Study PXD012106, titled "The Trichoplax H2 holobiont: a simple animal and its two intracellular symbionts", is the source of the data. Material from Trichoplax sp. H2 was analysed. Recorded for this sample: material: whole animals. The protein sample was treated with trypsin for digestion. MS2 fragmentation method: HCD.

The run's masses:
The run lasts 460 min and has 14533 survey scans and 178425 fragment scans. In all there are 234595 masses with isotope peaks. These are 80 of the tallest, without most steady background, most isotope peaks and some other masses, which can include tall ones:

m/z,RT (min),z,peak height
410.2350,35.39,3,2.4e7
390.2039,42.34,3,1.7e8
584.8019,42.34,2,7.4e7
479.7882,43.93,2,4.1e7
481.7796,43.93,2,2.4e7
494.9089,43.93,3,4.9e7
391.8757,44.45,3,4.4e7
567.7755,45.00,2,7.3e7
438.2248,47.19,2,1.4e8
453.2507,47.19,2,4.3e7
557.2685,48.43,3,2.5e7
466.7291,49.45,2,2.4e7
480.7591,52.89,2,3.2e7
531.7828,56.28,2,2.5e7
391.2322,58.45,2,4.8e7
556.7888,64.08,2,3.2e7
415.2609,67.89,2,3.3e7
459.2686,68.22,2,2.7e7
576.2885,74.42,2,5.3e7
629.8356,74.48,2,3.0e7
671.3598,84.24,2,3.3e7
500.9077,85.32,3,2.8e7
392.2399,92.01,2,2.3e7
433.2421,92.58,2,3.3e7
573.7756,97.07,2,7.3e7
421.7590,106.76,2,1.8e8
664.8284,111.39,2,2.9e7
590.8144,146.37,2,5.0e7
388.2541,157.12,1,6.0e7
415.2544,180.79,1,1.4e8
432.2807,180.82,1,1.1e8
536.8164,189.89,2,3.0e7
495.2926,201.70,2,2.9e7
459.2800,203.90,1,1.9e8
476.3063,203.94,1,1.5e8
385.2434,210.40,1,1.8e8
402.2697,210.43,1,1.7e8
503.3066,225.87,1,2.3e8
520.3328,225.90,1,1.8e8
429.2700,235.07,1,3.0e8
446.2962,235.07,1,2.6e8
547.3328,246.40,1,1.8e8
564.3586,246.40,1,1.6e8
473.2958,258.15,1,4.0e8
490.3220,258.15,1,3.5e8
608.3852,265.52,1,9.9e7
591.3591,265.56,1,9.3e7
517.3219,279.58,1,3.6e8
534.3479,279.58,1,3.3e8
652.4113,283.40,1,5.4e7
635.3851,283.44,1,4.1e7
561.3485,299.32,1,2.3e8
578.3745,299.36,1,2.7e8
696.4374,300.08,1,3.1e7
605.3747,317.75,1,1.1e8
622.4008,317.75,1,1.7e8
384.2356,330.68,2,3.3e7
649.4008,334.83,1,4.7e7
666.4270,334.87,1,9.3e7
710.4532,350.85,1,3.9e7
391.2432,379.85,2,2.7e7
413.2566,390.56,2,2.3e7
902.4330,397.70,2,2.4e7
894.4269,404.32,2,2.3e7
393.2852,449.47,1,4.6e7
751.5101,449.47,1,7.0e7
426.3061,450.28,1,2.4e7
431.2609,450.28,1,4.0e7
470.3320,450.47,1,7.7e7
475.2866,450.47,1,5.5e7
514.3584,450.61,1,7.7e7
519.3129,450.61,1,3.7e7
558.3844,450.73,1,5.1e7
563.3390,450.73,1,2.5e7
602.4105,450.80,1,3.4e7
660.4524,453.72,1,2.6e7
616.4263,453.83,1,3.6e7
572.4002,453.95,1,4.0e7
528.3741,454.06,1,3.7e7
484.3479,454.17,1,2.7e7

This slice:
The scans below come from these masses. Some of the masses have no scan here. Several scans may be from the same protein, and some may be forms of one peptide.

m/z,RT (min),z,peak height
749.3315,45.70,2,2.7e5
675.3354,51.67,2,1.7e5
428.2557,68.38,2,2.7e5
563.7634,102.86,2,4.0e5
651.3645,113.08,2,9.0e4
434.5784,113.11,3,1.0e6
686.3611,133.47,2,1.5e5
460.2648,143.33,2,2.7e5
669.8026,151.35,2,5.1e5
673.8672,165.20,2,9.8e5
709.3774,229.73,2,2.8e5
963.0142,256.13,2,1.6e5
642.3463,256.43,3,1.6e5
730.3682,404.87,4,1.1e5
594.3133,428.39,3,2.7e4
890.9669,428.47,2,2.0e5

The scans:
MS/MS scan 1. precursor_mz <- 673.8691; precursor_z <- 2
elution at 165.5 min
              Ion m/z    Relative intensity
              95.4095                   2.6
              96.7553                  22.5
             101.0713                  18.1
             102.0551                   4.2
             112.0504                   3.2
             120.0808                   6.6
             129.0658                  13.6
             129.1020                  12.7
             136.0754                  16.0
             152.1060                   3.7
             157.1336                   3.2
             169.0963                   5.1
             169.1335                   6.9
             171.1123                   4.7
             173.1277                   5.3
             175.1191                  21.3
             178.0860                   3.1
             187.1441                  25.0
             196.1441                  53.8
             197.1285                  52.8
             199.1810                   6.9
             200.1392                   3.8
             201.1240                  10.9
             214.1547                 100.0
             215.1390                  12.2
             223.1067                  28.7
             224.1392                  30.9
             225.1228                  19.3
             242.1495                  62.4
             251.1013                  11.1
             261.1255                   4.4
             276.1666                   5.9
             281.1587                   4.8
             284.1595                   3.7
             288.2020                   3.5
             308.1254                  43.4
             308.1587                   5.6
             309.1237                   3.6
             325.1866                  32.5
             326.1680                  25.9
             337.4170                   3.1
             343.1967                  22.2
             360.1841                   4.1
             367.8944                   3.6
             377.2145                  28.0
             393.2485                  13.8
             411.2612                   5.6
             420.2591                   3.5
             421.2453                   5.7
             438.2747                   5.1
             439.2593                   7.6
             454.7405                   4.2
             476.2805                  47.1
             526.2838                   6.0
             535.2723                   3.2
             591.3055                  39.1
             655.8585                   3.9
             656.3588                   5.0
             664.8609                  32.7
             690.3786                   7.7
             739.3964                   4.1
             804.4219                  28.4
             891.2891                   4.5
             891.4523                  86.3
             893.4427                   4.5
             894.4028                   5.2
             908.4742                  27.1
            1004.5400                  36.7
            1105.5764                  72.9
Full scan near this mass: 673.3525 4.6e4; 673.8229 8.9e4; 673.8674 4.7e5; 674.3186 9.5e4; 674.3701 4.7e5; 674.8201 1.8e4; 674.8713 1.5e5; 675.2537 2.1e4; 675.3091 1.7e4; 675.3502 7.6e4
Candidate peptides:
  LQTISTQLADTR	0.98
Peaks accounted for:
175.1191 y1
276.1666 y2
804.4219 y7
891.4523 y8
1004.5400 y9
1105.5764 y10
242.1495 b2
343.1967 b3
224.1392 b2-H2O
225.1228 b2-NH3
325.1866 b3-H2O
326.1680 b3-NH3
438.2747 b4-H2O
439.2593 b4-NH3
526.2838 b5-NH3
214.1547 a2
664.8609 parent-H2O(2+)
173.1277 IS-CO internal
187.1441 TI-CO internal
197.1285 TI-H2O internal
201.1240 IS internal
215.1390 TI internal
101.0713 imm(Q)

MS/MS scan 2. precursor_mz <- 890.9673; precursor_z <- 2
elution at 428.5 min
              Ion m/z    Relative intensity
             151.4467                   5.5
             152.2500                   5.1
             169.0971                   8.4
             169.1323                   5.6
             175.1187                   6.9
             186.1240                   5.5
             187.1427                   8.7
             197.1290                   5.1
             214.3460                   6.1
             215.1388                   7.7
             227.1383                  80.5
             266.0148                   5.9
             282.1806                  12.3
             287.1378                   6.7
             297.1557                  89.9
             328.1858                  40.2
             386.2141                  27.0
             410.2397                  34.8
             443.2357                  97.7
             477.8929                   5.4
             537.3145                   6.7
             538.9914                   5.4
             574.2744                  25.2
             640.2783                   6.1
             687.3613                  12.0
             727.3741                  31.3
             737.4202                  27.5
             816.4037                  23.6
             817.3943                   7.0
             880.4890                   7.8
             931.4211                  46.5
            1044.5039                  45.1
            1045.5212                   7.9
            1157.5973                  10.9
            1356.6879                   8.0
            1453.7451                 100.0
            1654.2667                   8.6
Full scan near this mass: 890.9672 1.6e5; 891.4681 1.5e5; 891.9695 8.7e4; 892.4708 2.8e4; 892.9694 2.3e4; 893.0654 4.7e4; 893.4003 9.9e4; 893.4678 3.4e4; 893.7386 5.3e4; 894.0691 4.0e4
Candidate peptides:
  (+42.01)-ALTPAQLLDELMGPNR	0.99
Peaks accounted for:
175.1187 y1
386.2141 y3
443.2357 y4
574.2744 y5
687.3613 y6
816.4037 y7
931.4211 y8
1044.5039 y9
1157.5973 y10
1356.6879 y12
1453.7451 y13
727.3741 y13(2+)
227.1383 b2
328.1858 b3
737.4202 b7
169.0971 PA internal
187.1427 LT-CO internal
197.1290 LT-H2O internal
215.1388 LT internal
297.1557 PAQ internal
410.2397 PAQL internal

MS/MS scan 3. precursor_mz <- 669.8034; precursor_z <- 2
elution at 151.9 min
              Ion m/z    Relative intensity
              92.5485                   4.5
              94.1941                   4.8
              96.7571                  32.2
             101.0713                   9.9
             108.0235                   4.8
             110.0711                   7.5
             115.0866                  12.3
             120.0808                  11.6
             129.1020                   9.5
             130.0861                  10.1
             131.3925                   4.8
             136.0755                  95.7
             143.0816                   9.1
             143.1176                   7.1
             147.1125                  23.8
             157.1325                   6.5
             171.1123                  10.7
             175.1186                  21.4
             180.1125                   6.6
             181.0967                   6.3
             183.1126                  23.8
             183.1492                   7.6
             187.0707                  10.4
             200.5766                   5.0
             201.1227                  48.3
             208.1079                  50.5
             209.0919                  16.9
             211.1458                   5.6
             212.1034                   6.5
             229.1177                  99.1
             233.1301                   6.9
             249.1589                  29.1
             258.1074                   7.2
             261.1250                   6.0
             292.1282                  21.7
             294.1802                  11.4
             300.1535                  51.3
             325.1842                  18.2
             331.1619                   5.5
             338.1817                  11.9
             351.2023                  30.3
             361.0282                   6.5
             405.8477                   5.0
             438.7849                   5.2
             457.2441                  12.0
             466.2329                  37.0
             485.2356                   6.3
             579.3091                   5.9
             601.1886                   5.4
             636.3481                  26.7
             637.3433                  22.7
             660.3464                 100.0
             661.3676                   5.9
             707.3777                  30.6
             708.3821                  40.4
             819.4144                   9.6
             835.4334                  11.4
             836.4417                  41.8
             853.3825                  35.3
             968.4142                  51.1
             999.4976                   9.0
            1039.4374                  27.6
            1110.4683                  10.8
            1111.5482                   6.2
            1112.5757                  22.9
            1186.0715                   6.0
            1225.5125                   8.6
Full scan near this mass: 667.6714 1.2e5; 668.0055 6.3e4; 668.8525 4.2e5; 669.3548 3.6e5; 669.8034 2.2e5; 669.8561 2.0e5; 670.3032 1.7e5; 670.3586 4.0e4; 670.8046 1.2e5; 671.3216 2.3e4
Candidate peptides:
  LDAADC(+57.02)NIDGFK	0.99
Peaks accounted for:
147.1125 y1
294.1802 y2
351.2023 y3
466.2329 y4
579.3091 y5
853.3825 y7
968.4142 y8
1039.4374 y9
1110.4683 y10
1225.5125 y11
229.1177 b2
300.1535 b3
129.1020 y1-H2O
130.0861 y1-NH3
338.1817 y6-H2O(2+)
201.1227 a2
258.1074 DAA internal
120.0808 imm(F)

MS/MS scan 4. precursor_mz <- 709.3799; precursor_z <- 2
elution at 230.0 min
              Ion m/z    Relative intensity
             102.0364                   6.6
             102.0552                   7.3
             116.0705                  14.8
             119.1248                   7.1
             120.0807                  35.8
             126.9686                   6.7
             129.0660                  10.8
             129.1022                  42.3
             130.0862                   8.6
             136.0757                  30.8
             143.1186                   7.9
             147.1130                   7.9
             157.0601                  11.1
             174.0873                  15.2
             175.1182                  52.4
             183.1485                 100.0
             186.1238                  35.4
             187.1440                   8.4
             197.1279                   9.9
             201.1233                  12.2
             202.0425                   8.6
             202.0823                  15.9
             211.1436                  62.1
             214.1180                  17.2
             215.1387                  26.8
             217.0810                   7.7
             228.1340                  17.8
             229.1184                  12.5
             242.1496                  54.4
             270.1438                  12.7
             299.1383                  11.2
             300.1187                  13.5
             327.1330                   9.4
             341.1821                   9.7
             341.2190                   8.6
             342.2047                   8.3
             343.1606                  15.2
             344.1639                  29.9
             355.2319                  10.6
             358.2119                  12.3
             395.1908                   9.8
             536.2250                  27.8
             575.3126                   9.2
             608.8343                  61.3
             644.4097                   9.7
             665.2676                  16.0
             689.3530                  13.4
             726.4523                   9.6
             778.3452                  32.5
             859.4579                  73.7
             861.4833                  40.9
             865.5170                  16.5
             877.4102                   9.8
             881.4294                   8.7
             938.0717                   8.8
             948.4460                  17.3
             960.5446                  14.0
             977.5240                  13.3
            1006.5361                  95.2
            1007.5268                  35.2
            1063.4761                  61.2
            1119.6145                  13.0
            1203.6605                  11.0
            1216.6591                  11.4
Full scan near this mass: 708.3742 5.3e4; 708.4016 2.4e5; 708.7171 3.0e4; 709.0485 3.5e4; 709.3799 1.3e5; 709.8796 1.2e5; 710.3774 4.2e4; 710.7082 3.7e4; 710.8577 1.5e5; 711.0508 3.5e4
Candidate peptides:
  NSPLFGINTAIDR	0.90
Peaks accounted for:
175.1182 y1
575.3126 y5
689.3530 y6
859.4579 y8
1006.5361 y9
1119.6145 y10
1216.6591 y11
608.8343 y11(2+)
202.0823 b2
299.1383 b3
395.1908 b4-NH3
174.0873 a2
358.2119 PLF internal
120.0807 imm(F)
Apparently also in the isolation window: GALIDAVLESC(+57.02)NR, charge 2, m/z 709.36; its peaks: b2 129.0660, b3 242.1496, b4 355.2319, y4 536.2250, y5 665.2676, y6 778.3452, y7 877.4102, y9 1063.4761

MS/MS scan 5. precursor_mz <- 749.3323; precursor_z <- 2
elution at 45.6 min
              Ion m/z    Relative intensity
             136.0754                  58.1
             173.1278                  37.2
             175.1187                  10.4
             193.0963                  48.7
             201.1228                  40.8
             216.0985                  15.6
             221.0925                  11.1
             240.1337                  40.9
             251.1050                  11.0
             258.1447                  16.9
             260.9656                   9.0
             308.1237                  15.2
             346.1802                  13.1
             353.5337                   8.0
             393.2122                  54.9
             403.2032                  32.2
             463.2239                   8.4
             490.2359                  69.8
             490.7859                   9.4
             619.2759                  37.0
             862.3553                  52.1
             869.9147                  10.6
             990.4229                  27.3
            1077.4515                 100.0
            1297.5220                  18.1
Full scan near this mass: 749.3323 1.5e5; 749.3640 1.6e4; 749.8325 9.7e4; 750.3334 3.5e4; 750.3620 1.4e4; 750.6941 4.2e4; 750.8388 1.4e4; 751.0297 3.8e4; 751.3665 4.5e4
Candidate peptides:
  LSGYSQNEESGGNR	0.99
Peaks accounted for:
175.1187 y1
346.1802 y3
403.2032 y4
490.2359 y5
619.2759 y6
862.3553 y8
990.4229 y9
1077.4515 y10
1297.5220 y12
201.1228 b2
258.1447 b3
240.1337 b3-H2O
173.1278 a2
193.0963 GY-CO internal
216.0985 SQ internal
221.0925 GY internal
308.1237 SGY internal
136.0754 imm(Y)

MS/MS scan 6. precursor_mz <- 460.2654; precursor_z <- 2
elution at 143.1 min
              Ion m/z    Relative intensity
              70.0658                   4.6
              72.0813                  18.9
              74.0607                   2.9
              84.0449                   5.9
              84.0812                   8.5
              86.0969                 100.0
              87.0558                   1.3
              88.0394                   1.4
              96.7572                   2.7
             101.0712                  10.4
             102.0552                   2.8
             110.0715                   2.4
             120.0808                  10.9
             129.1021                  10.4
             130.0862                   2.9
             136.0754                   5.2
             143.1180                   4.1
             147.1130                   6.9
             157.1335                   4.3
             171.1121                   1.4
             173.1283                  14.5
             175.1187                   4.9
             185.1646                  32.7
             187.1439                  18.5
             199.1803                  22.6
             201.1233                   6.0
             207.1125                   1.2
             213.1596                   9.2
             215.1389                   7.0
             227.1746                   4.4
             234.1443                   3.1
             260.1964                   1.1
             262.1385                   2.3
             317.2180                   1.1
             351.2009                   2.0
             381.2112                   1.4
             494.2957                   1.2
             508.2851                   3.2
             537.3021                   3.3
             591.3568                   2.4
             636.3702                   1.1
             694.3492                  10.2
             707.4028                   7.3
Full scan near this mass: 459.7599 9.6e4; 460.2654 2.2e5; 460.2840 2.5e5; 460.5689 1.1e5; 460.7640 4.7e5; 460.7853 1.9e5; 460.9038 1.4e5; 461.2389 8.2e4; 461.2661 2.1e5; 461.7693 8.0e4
Candidate peptides:
  SLQPLFSK	0.99
Peaks accounted for:
147.1130 y1
234.1443 y2
381.2112 y3
494.2957 y4
591.3568 y5
201.1233 b2
129.1021 y1-H2O
130.0862 y1-NH3
351.2009 y6-H2O(2+)
173.1283 a2
70.0658 imm(P)
84.0449 imm(Q-NH3)
84.0812 imm(K-NH3)
86.0969 imm(L/I)
101.0712 imm(Q)
120.0808 imm(F)
Apparently also in the isolation window: LVAVGYGIK, charge 2, m/z 460.28; its peaks: b2 213.1596, y2 260.1964, y3 317.2180, y5 537.3021, y6 636.3702, y7 707.4028

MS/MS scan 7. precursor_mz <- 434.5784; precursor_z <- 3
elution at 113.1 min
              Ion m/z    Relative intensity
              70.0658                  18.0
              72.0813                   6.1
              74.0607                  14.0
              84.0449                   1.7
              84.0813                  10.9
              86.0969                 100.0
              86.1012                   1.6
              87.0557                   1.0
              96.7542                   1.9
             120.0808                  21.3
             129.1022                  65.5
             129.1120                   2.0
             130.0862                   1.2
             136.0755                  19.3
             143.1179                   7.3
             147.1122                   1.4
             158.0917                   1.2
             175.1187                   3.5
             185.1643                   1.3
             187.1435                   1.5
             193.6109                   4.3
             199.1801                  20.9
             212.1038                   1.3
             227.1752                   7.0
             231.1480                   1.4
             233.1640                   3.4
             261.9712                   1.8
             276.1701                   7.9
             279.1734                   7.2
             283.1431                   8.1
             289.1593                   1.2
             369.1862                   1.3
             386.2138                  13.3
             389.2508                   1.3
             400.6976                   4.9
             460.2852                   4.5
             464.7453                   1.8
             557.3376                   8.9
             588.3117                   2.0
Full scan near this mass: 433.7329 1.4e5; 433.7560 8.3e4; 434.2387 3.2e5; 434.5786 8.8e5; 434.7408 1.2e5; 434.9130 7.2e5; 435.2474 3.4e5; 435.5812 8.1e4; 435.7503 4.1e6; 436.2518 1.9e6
Candidate peptides:
  LLFKPDTTPNR	0.99
Peaks accounted for:
175.1187 y1
289.1593 y2
386.2138 y3
193.6109 y3(2+)
588.3117 y5
400.6976 y7(2+)
464.7453 y8(2+)
227.1752 b2
158.0917 y1-NH3
369.1862 y3-NH3
199.1801 a2
212.1038 PN internal
276.1701 FK internal
70.0658 imm(P)
74.0607 imm(T)
84.0813 imm(K-NH3)
86.0969 imm(L/I)
87.0557 imm(N)
120.0808 imm(F)
129.1120 imm(R)

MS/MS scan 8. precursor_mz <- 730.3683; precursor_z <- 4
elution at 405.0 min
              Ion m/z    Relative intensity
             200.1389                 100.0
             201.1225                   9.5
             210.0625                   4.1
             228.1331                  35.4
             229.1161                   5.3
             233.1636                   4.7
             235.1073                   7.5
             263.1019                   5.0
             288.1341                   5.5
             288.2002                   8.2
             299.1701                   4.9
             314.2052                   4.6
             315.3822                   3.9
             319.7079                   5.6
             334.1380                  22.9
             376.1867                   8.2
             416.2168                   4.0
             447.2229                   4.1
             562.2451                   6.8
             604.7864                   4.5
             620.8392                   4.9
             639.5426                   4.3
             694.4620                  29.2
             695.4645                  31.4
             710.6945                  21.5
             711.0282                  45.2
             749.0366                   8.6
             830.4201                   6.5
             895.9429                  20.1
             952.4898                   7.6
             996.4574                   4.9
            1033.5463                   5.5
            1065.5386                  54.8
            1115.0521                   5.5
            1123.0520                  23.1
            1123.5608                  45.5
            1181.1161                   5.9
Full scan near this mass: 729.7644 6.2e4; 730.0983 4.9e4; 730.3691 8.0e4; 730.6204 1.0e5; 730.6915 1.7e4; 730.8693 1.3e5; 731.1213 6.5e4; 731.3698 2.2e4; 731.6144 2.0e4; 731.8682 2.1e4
Candidate peptides:
  NIADFIDPEIMEKLESLEREEELR	0.90
Peaks accounted for:
288.2002 y2
416.2168 y6(2+)
830.4201 y13(2+)
895.9429 y14(2+)
952.4898 y15(2+)
1065.5386 y17(2+)
710.6945 y17(3+)
1123.0520 y18(2+)
749.0366 y18(3+)
228.1331 b2
299.1701 b3
200.1389 a2
201.1225 SL internal
229.1161 ID internal
235.1073 DF-CO internal
263.1019 DF internal
334.1380 ADF internal
376.1867 DFI internal
447.2229 IADF internal
711.0282 y17(3+)+i
1123.5608 y18(2+)+i

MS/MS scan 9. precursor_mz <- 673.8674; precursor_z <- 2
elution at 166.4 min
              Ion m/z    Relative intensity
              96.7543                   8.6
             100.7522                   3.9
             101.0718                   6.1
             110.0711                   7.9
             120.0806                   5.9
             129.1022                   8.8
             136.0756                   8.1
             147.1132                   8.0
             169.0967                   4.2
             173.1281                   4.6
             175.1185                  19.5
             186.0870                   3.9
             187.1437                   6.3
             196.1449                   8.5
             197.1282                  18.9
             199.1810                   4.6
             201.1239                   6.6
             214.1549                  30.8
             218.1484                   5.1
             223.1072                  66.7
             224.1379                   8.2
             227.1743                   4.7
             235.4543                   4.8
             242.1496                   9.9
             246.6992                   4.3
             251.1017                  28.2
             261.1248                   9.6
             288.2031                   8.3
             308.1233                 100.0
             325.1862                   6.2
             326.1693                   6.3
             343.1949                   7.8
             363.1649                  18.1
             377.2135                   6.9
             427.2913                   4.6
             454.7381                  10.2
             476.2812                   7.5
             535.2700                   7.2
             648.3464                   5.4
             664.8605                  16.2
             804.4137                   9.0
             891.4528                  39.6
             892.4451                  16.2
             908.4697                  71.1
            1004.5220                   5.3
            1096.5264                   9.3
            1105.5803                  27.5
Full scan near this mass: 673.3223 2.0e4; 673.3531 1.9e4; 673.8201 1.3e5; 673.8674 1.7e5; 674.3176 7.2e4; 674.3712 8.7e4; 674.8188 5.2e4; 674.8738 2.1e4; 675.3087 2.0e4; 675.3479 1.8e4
The same precursor as scan 1. The peaks in common include scan 1's b2, b3, y1, y7, y8, y9 and y10.
Candidate peptides:
  LQTISTQLADTR	0.90
Peaks accounted for:
175.1185 y1
804.4137 y7
891.4528 y8
1004.5220 y9
1105.5803 y10
242.1496 b2
343.1949 b3
224.1379 b2-H2O
325.1862 b3-H2O
326.1693 b3-NH3
214.1549 a2
664.8605 parent-H2O(2+)
101.0718 imm(Q)

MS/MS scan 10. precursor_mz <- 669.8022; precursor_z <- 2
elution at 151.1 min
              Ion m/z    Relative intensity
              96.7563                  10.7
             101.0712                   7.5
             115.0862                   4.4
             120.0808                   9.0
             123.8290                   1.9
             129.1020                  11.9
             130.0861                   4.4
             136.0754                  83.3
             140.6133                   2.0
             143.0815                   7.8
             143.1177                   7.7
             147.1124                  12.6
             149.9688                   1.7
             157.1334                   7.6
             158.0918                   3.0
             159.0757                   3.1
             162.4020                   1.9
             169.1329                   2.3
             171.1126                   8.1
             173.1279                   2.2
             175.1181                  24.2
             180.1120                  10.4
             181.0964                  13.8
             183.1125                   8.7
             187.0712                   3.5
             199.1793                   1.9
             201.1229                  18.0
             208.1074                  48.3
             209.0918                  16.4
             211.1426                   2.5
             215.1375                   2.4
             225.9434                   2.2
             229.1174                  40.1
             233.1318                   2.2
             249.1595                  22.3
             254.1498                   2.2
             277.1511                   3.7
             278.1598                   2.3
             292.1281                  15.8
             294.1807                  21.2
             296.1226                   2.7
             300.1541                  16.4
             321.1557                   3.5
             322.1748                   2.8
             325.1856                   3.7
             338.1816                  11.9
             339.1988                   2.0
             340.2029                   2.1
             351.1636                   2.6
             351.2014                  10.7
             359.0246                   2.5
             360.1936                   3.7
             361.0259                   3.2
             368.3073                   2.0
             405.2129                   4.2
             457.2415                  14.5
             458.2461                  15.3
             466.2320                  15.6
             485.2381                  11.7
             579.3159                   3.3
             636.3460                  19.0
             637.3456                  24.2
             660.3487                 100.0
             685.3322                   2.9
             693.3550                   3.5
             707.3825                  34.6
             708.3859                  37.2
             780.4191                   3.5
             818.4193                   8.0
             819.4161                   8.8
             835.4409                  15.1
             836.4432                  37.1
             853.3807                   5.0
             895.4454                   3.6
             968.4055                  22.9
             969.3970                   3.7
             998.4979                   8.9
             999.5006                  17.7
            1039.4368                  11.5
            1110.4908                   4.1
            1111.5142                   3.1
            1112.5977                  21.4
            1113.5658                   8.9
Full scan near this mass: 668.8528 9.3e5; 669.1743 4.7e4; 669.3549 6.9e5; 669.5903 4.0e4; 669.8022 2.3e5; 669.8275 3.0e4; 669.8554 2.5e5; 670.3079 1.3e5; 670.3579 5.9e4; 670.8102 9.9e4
Same precursor as scan 3. Shared peaks include scan 3's y2, y3, y4, y5, y7, y8, y9 and y10.
Candidate peptides:
  LDAADC(+57.02)NIDGFK	0.99
Peaks accounted for:
147.1124 y1
294.1807 y2
351.2014 y3
466.2320 y4
579.3159 y5
693.3550 y6
853.3807 y7
968.4055 y8
1039.4368 y9
1110.4908 y10
229.1174 b2
300.1541 b3
129.1020 y1-H2O
130.0861 y1-NH3
277.1511 y2-NH3
338.1816 y6-H2O(2+)
201.1229 a2
120.0808 imm(F)
Apparently also in the isolation window: QPLYQAGLQYR, charge 2, m/z 668.85; its peaks: y1 175.1181, b3 339.1988, y5 636.3460, y6 707.3825, y7 835.4409, y8 998.4979

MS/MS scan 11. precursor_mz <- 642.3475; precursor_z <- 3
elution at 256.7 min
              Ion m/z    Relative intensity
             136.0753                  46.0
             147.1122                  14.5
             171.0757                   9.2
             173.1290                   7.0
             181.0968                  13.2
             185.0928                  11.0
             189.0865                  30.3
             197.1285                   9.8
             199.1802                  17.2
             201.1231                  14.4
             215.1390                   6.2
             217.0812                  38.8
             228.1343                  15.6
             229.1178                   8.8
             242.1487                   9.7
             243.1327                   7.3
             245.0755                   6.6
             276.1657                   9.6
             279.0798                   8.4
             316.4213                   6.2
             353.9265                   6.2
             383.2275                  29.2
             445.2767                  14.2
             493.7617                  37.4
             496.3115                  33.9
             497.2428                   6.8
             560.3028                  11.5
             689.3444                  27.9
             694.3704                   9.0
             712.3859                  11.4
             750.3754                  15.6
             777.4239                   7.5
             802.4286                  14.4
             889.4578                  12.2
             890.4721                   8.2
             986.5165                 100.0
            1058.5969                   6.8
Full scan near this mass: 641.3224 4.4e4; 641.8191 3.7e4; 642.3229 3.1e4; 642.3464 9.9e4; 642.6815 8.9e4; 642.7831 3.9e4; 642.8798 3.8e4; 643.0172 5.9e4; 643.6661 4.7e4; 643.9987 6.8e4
Candidate peptides:
  SEPTLALVQPSIEDGQLK	0.99
Peaks accounted for:
147.1122 y1
445.2767 y4
560.3028 y5
689.3444 y6
802.4286 y7
889.4578 y8
986.5165 y9
493.7617 y9(2+)
217.0812 b2
712.3859 b7
694.3704 b7-H2O
189.0865 a2
173.1290 SI-CO internal
185.0928 PS internal
197.1285 TL-H2O internal
201.1231 SI internal
215.1390 TL internal
228.1343 VQ internal
242.1487 QL internal
243.1327 IE internal
245.0755 ED internal
383.2275 PTLA internal
496.3115 PTLAL internal

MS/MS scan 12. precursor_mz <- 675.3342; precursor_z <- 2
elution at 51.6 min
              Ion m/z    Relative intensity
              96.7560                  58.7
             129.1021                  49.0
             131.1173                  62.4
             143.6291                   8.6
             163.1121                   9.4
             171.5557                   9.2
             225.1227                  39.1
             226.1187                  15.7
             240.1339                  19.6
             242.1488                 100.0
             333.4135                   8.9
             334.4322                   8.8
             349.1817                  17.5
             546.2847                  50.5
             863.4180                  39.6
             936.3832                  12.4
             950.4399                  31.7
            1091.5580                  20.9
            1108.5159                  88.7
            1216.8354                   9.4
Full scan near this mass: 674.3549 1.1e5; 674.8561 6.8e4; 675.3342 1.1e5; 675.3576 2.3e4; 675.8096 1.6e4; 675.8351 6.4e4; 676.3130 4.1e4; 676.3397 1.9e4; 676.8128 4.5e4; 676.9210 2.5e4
Candidate peptides:
  LQSASGEQSISSR	0.90
Peaks accounted for:
349.1817 y3
863.4180 y8
1108.5159 y11
242.1488 b2
225.1227 b2-NH3

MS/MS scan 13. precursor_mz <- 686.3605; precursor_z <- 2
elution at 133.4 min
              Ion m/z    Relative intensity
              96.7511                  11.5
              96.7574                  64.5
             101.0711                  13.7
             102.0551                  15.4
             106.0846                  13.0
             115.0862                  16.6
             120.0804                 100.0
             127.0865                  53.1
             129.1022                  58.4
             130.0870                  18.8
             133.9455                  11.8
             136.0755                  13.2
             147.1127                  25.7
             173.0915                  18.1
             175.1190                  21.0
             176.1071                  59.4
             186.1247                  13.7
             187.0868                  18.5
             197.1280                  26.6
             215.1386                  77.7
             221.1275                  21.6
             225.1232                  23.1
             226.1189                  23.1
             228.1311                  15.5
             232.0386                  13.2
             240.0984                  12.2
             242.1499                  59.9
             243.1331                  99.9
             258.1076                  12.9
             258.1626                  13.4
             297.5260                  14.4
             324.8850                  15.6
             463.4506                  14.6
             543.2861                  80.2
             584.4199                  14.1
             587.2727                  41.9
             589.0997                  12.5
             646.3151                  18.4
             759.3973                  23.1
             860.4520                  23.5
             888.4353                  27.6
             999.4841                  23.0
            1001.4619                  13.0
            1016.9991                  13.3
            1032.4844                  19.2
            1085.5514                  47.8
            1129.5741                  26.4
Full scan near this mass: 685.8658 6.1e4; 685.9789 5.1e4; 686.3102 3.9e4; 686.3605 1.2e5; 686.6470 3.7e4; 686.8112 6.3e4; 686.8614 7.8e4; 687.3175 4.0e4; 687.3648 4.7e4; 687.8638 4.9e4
Candidate peptides:
  ELLQEINEQQK	0.99
Peaks accounted for:
147.1127 y1
646.3151 y5
759.3973 y6
888.4353 y7
1129.5741 y9
243.1331 b2
129.1022 y1-H2O
130.0870 y1-NH3
999.4841 y8-NH3
225.1232 b2-H2O
102.0551 a1
215.1386 a2
101.0711 imm(Q)

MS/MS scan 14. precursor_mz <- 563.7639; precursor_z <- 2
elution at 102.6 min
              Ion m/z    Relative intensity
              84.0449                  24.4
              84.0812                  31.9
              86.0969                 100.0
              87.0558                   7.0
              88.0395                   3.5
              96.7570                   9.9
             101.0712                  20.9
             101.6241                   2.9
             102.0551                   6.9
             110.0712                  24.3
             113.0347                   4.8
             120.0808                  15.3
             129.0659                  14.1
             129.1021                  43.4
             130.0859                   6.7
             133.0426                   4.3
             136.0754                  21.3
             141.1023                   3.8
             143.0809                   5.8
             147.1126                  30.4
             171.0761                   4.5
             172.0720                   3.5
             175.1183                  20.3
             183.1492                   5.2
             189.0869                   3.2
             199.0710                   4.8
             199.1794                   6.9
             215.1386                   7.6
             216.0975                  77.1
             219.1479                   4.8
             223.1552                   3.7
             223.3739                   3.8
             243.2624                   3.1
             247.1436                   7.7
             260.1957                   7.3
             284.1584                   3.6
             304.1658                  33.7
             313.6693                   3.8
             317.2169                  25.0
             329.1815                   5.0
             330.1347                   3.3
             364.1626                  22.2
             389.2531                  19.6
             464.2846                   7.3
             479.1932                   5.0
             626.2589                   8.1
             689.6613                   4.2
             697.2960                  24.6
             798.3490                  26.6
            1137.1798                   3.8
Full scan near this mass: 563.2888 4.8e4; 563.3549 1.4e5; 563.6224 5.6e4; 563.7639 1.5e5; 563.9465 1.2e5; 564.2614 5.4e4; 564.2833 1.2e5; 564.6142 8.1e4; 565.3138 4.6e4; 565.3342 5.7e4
Candidate peptides:
  TNITAFDC(+57.02)GK	0.99
Peaks accounted for:
147.1126 y1
364.1626 y3
479.1932 y4
626.2589 y5
697.2960 y6
798.3490 y7
216.0975 b2
329.1815 b3
129.1021 y1-H2O
130.0859 y1-NH3
199.0710 b2-NH3
215.1386 IT internal
84.0812 imm(K-NH3)
86.0969 imm(L/I)
87.0558 imm(N)
88.0395 imm(D)
120.0808 imm(F)
133.0426 imm(C(cam))

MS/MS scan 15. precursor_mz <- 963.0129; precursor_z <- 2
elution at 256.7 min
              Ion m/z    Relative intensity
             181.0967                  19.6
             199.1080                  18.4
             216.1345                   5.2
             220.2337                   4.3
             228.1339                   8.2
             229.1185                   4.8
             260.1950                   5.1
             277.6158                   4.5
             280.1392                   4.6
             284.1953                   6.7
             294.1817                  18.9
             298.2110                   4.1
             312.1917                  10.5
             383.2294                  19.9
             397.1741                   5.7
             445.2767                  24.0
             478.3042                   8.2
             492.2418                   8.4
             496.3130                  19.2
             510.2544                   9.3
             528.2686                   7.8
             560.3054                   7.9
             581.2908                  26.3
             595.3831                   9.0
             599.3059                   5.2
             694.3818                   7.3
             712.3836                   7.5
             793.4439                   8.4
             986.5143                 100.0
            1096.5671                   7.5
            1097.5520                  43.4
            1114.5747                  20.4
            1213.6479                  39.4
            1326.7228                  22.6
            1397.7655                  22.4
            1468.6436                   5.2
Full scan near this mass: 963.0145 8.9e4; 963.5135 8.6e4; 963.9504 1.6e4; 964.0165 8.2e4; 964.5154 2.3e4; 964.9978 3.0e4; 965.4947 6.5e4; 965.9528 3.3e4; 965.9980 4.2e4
Same neutral mass as scan 11, in a different charge state and at about the same time. The peaks in common include scan 11's b7, y4, y5 and y9.
Candidate peptides:
  SEPTLALVQPSIEDGQLK	0.90
Peaks accounted for:
260.1950 y2
445.2767 y4
560.3054 y5
986.5143 y9
1114.5747 y10
1213.6479 y11
1326.7228 y12
1397.7655 y13
528.2686 b5
599.3059 b6
712.3836 b7
1096.5671 y10-H2O
1097.5520 y10-NH3
397.1741 b4-H2O
510.2544 b5-H2O
581.2908 b6-H2O
694.3818 b7-H2O
793.4439 b8-H2O
181.0967 PT-H2O internal
199.1080 PT internal
228.1339 VQ internal
284.1953 ALV internal
294.1817 PTL-H2O internal
298.2110 LAL internal
312.1917 PTL internal
383.2294 PTLA internal
496.3130 PTLAL internal
595.3831 PTLALV internal

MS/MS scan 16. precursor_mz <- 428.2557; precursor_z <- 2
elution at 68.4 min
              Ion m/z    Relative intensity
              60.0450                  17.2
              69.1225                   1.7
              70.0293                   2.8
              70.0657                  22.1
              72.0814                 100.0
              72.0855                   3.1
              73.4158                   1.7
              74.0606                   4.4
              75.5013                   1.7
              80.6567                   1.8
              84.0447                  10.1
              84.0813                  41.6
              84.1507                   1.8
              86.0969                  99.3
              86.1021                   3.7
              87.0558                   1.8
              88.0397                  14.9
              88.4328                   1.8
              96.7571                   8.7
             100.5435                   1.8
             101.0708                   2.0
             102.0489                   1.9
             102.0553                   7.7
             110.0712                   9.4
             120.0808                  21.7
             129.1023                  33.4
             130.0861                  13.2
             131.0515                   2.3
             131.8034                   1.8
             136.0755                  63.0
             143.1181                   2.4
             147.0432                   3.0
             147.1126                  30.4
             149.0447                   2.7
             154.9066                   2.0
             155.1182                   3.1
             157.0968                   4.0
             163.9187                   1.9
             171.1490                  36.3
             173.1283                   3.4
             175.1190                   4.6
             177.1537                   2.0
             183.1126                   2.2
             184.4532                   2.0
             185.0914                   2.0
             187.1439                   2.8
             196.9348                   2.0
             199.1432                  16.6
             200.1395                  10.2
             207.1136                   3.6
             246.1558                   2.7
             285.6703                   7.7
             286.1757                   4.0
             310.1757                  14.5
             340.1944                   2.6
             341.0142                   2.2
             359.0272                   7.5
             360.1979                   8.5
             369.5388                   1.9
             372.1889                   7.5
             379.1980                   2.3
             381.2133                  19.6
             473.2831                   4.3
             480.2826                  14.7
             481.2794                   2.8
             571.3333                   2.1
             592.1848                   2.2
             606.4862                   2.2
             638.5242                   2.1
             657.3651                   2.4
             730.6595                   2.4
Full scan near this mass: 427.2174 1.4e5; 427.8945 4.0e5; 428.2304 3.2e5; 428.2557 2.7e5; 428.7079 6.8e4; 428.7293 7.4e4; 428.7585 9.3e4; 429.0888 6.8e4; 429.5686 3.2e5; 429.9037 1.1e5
Candidate peptides:
  VVSPIANR	0.95
Peaks accounted for:
175.1190 y1
360.1979 y3
473.2831 y4
285.6703 y5(2+)
657.3651 y6
199.1432 b2
286.1757 b3
171.1490 a2
157.0968 SP-CO internal
185.0914 SP internal
60.0450 imm(S)
70.0657 imm(P)
72.0814 imm(V)
86.0969 imm(L/I)
87.0558 imm(N)

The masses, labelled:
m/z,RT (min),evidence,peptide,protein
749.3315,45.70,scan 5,LSGYSQNEESGGNR,SASH1/NUB1 homeodomain-like domain-containing protein (B3S9K9)
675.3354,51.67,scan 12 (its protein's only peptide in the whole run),LQSASGEQSISSR,Protein polybromo-1 (B3RLS9) (rests on one peptide)
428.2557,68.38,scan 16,VVSPIANR,SASH1/NUB1 homeodomain-like domain-containing protein (B3S9K9)
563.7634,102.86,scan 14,TNITAFDC(+57.02)GK,MOSC domain-containing protein (B3RWG5)
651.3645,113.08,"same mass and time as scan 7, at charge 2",LLFKPDTTPNR,MOSC domain-containing protein (B3RWG5)
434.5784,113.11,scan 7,LLFKPDTTPNR,MOSC domain-containing protein (B3RWG5)
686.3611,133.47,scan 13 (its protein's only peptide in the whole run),ELLQEINEQQK,Cilia- and flagella-associated protein 70 (B3RKW6) (rests on one peptide)
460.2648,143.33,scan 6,SLQPLFSK,Nucleolar GTP-binding protein 1 (B3S8I7)
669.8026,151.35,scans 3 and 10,LDAADC(+57.02)NIDGFK,MOSC domain-containing protein (B3RWG5)
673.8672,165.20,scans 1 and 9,LQTISTQLADTR,Protein kinase domain-containing protein (B3RU23)
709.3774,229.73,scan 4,NSPLFGINTAIDR,MOSC domain-containing protein (B3RWG5)
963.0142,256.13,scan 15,SEPTLALVQPSIEDGQLK,MOSC domain-containing protein (B3RWG5)
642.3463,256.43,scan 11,SEPTLALVQPSIEDGQLK,MOSC domain-containing protein (B3RWG5)
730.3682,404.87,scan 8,NIADFIDPEIMEKLESLEREEELR,Nucleolar GTP-binding protein 1 (B3S8I7)
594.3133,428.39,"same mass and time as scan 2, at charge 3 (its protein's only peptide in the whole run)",(+42.01)-ALTPAQLLDELMGPNR,LUC7-like protein (B3RQ49) (rests on one peptide)
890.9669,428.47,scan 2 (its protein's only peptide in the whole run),(+42.01)-ALTPAQLLDELMGPNR,LUC7-like protein (B3RQ49) (rests on one peptide)

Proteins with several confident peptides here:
- Scans 3, 4, 7, 10, 11, 14 and 15: 5 peptides of MOSC domain-containing protein (TRIADDRAFT_24819, B3RWG5, Trichoplax adhaerens). These scans cover residues 58-69, 88-105, 134-143, 160-170 and 291-303 of its 316 residues.
- Scans 5 and 16: 2 peptides of SASH1/NUB1 homeodomain-like domain-containing protein (TRIADDRAFT_60944, B3S9K9, Trichoplax adhaerens). These scans cover residues 57-64 and 266-279 of its 452 residues.
- Scans 6 and 8: 2 peptides of Nucleolar GTP-binding protein 1 (TRIADDRAFT_50895, B3S8I7, Trichoplax adhaerens). These scans cover residues 277-284 and 439-462 of its 633 residues.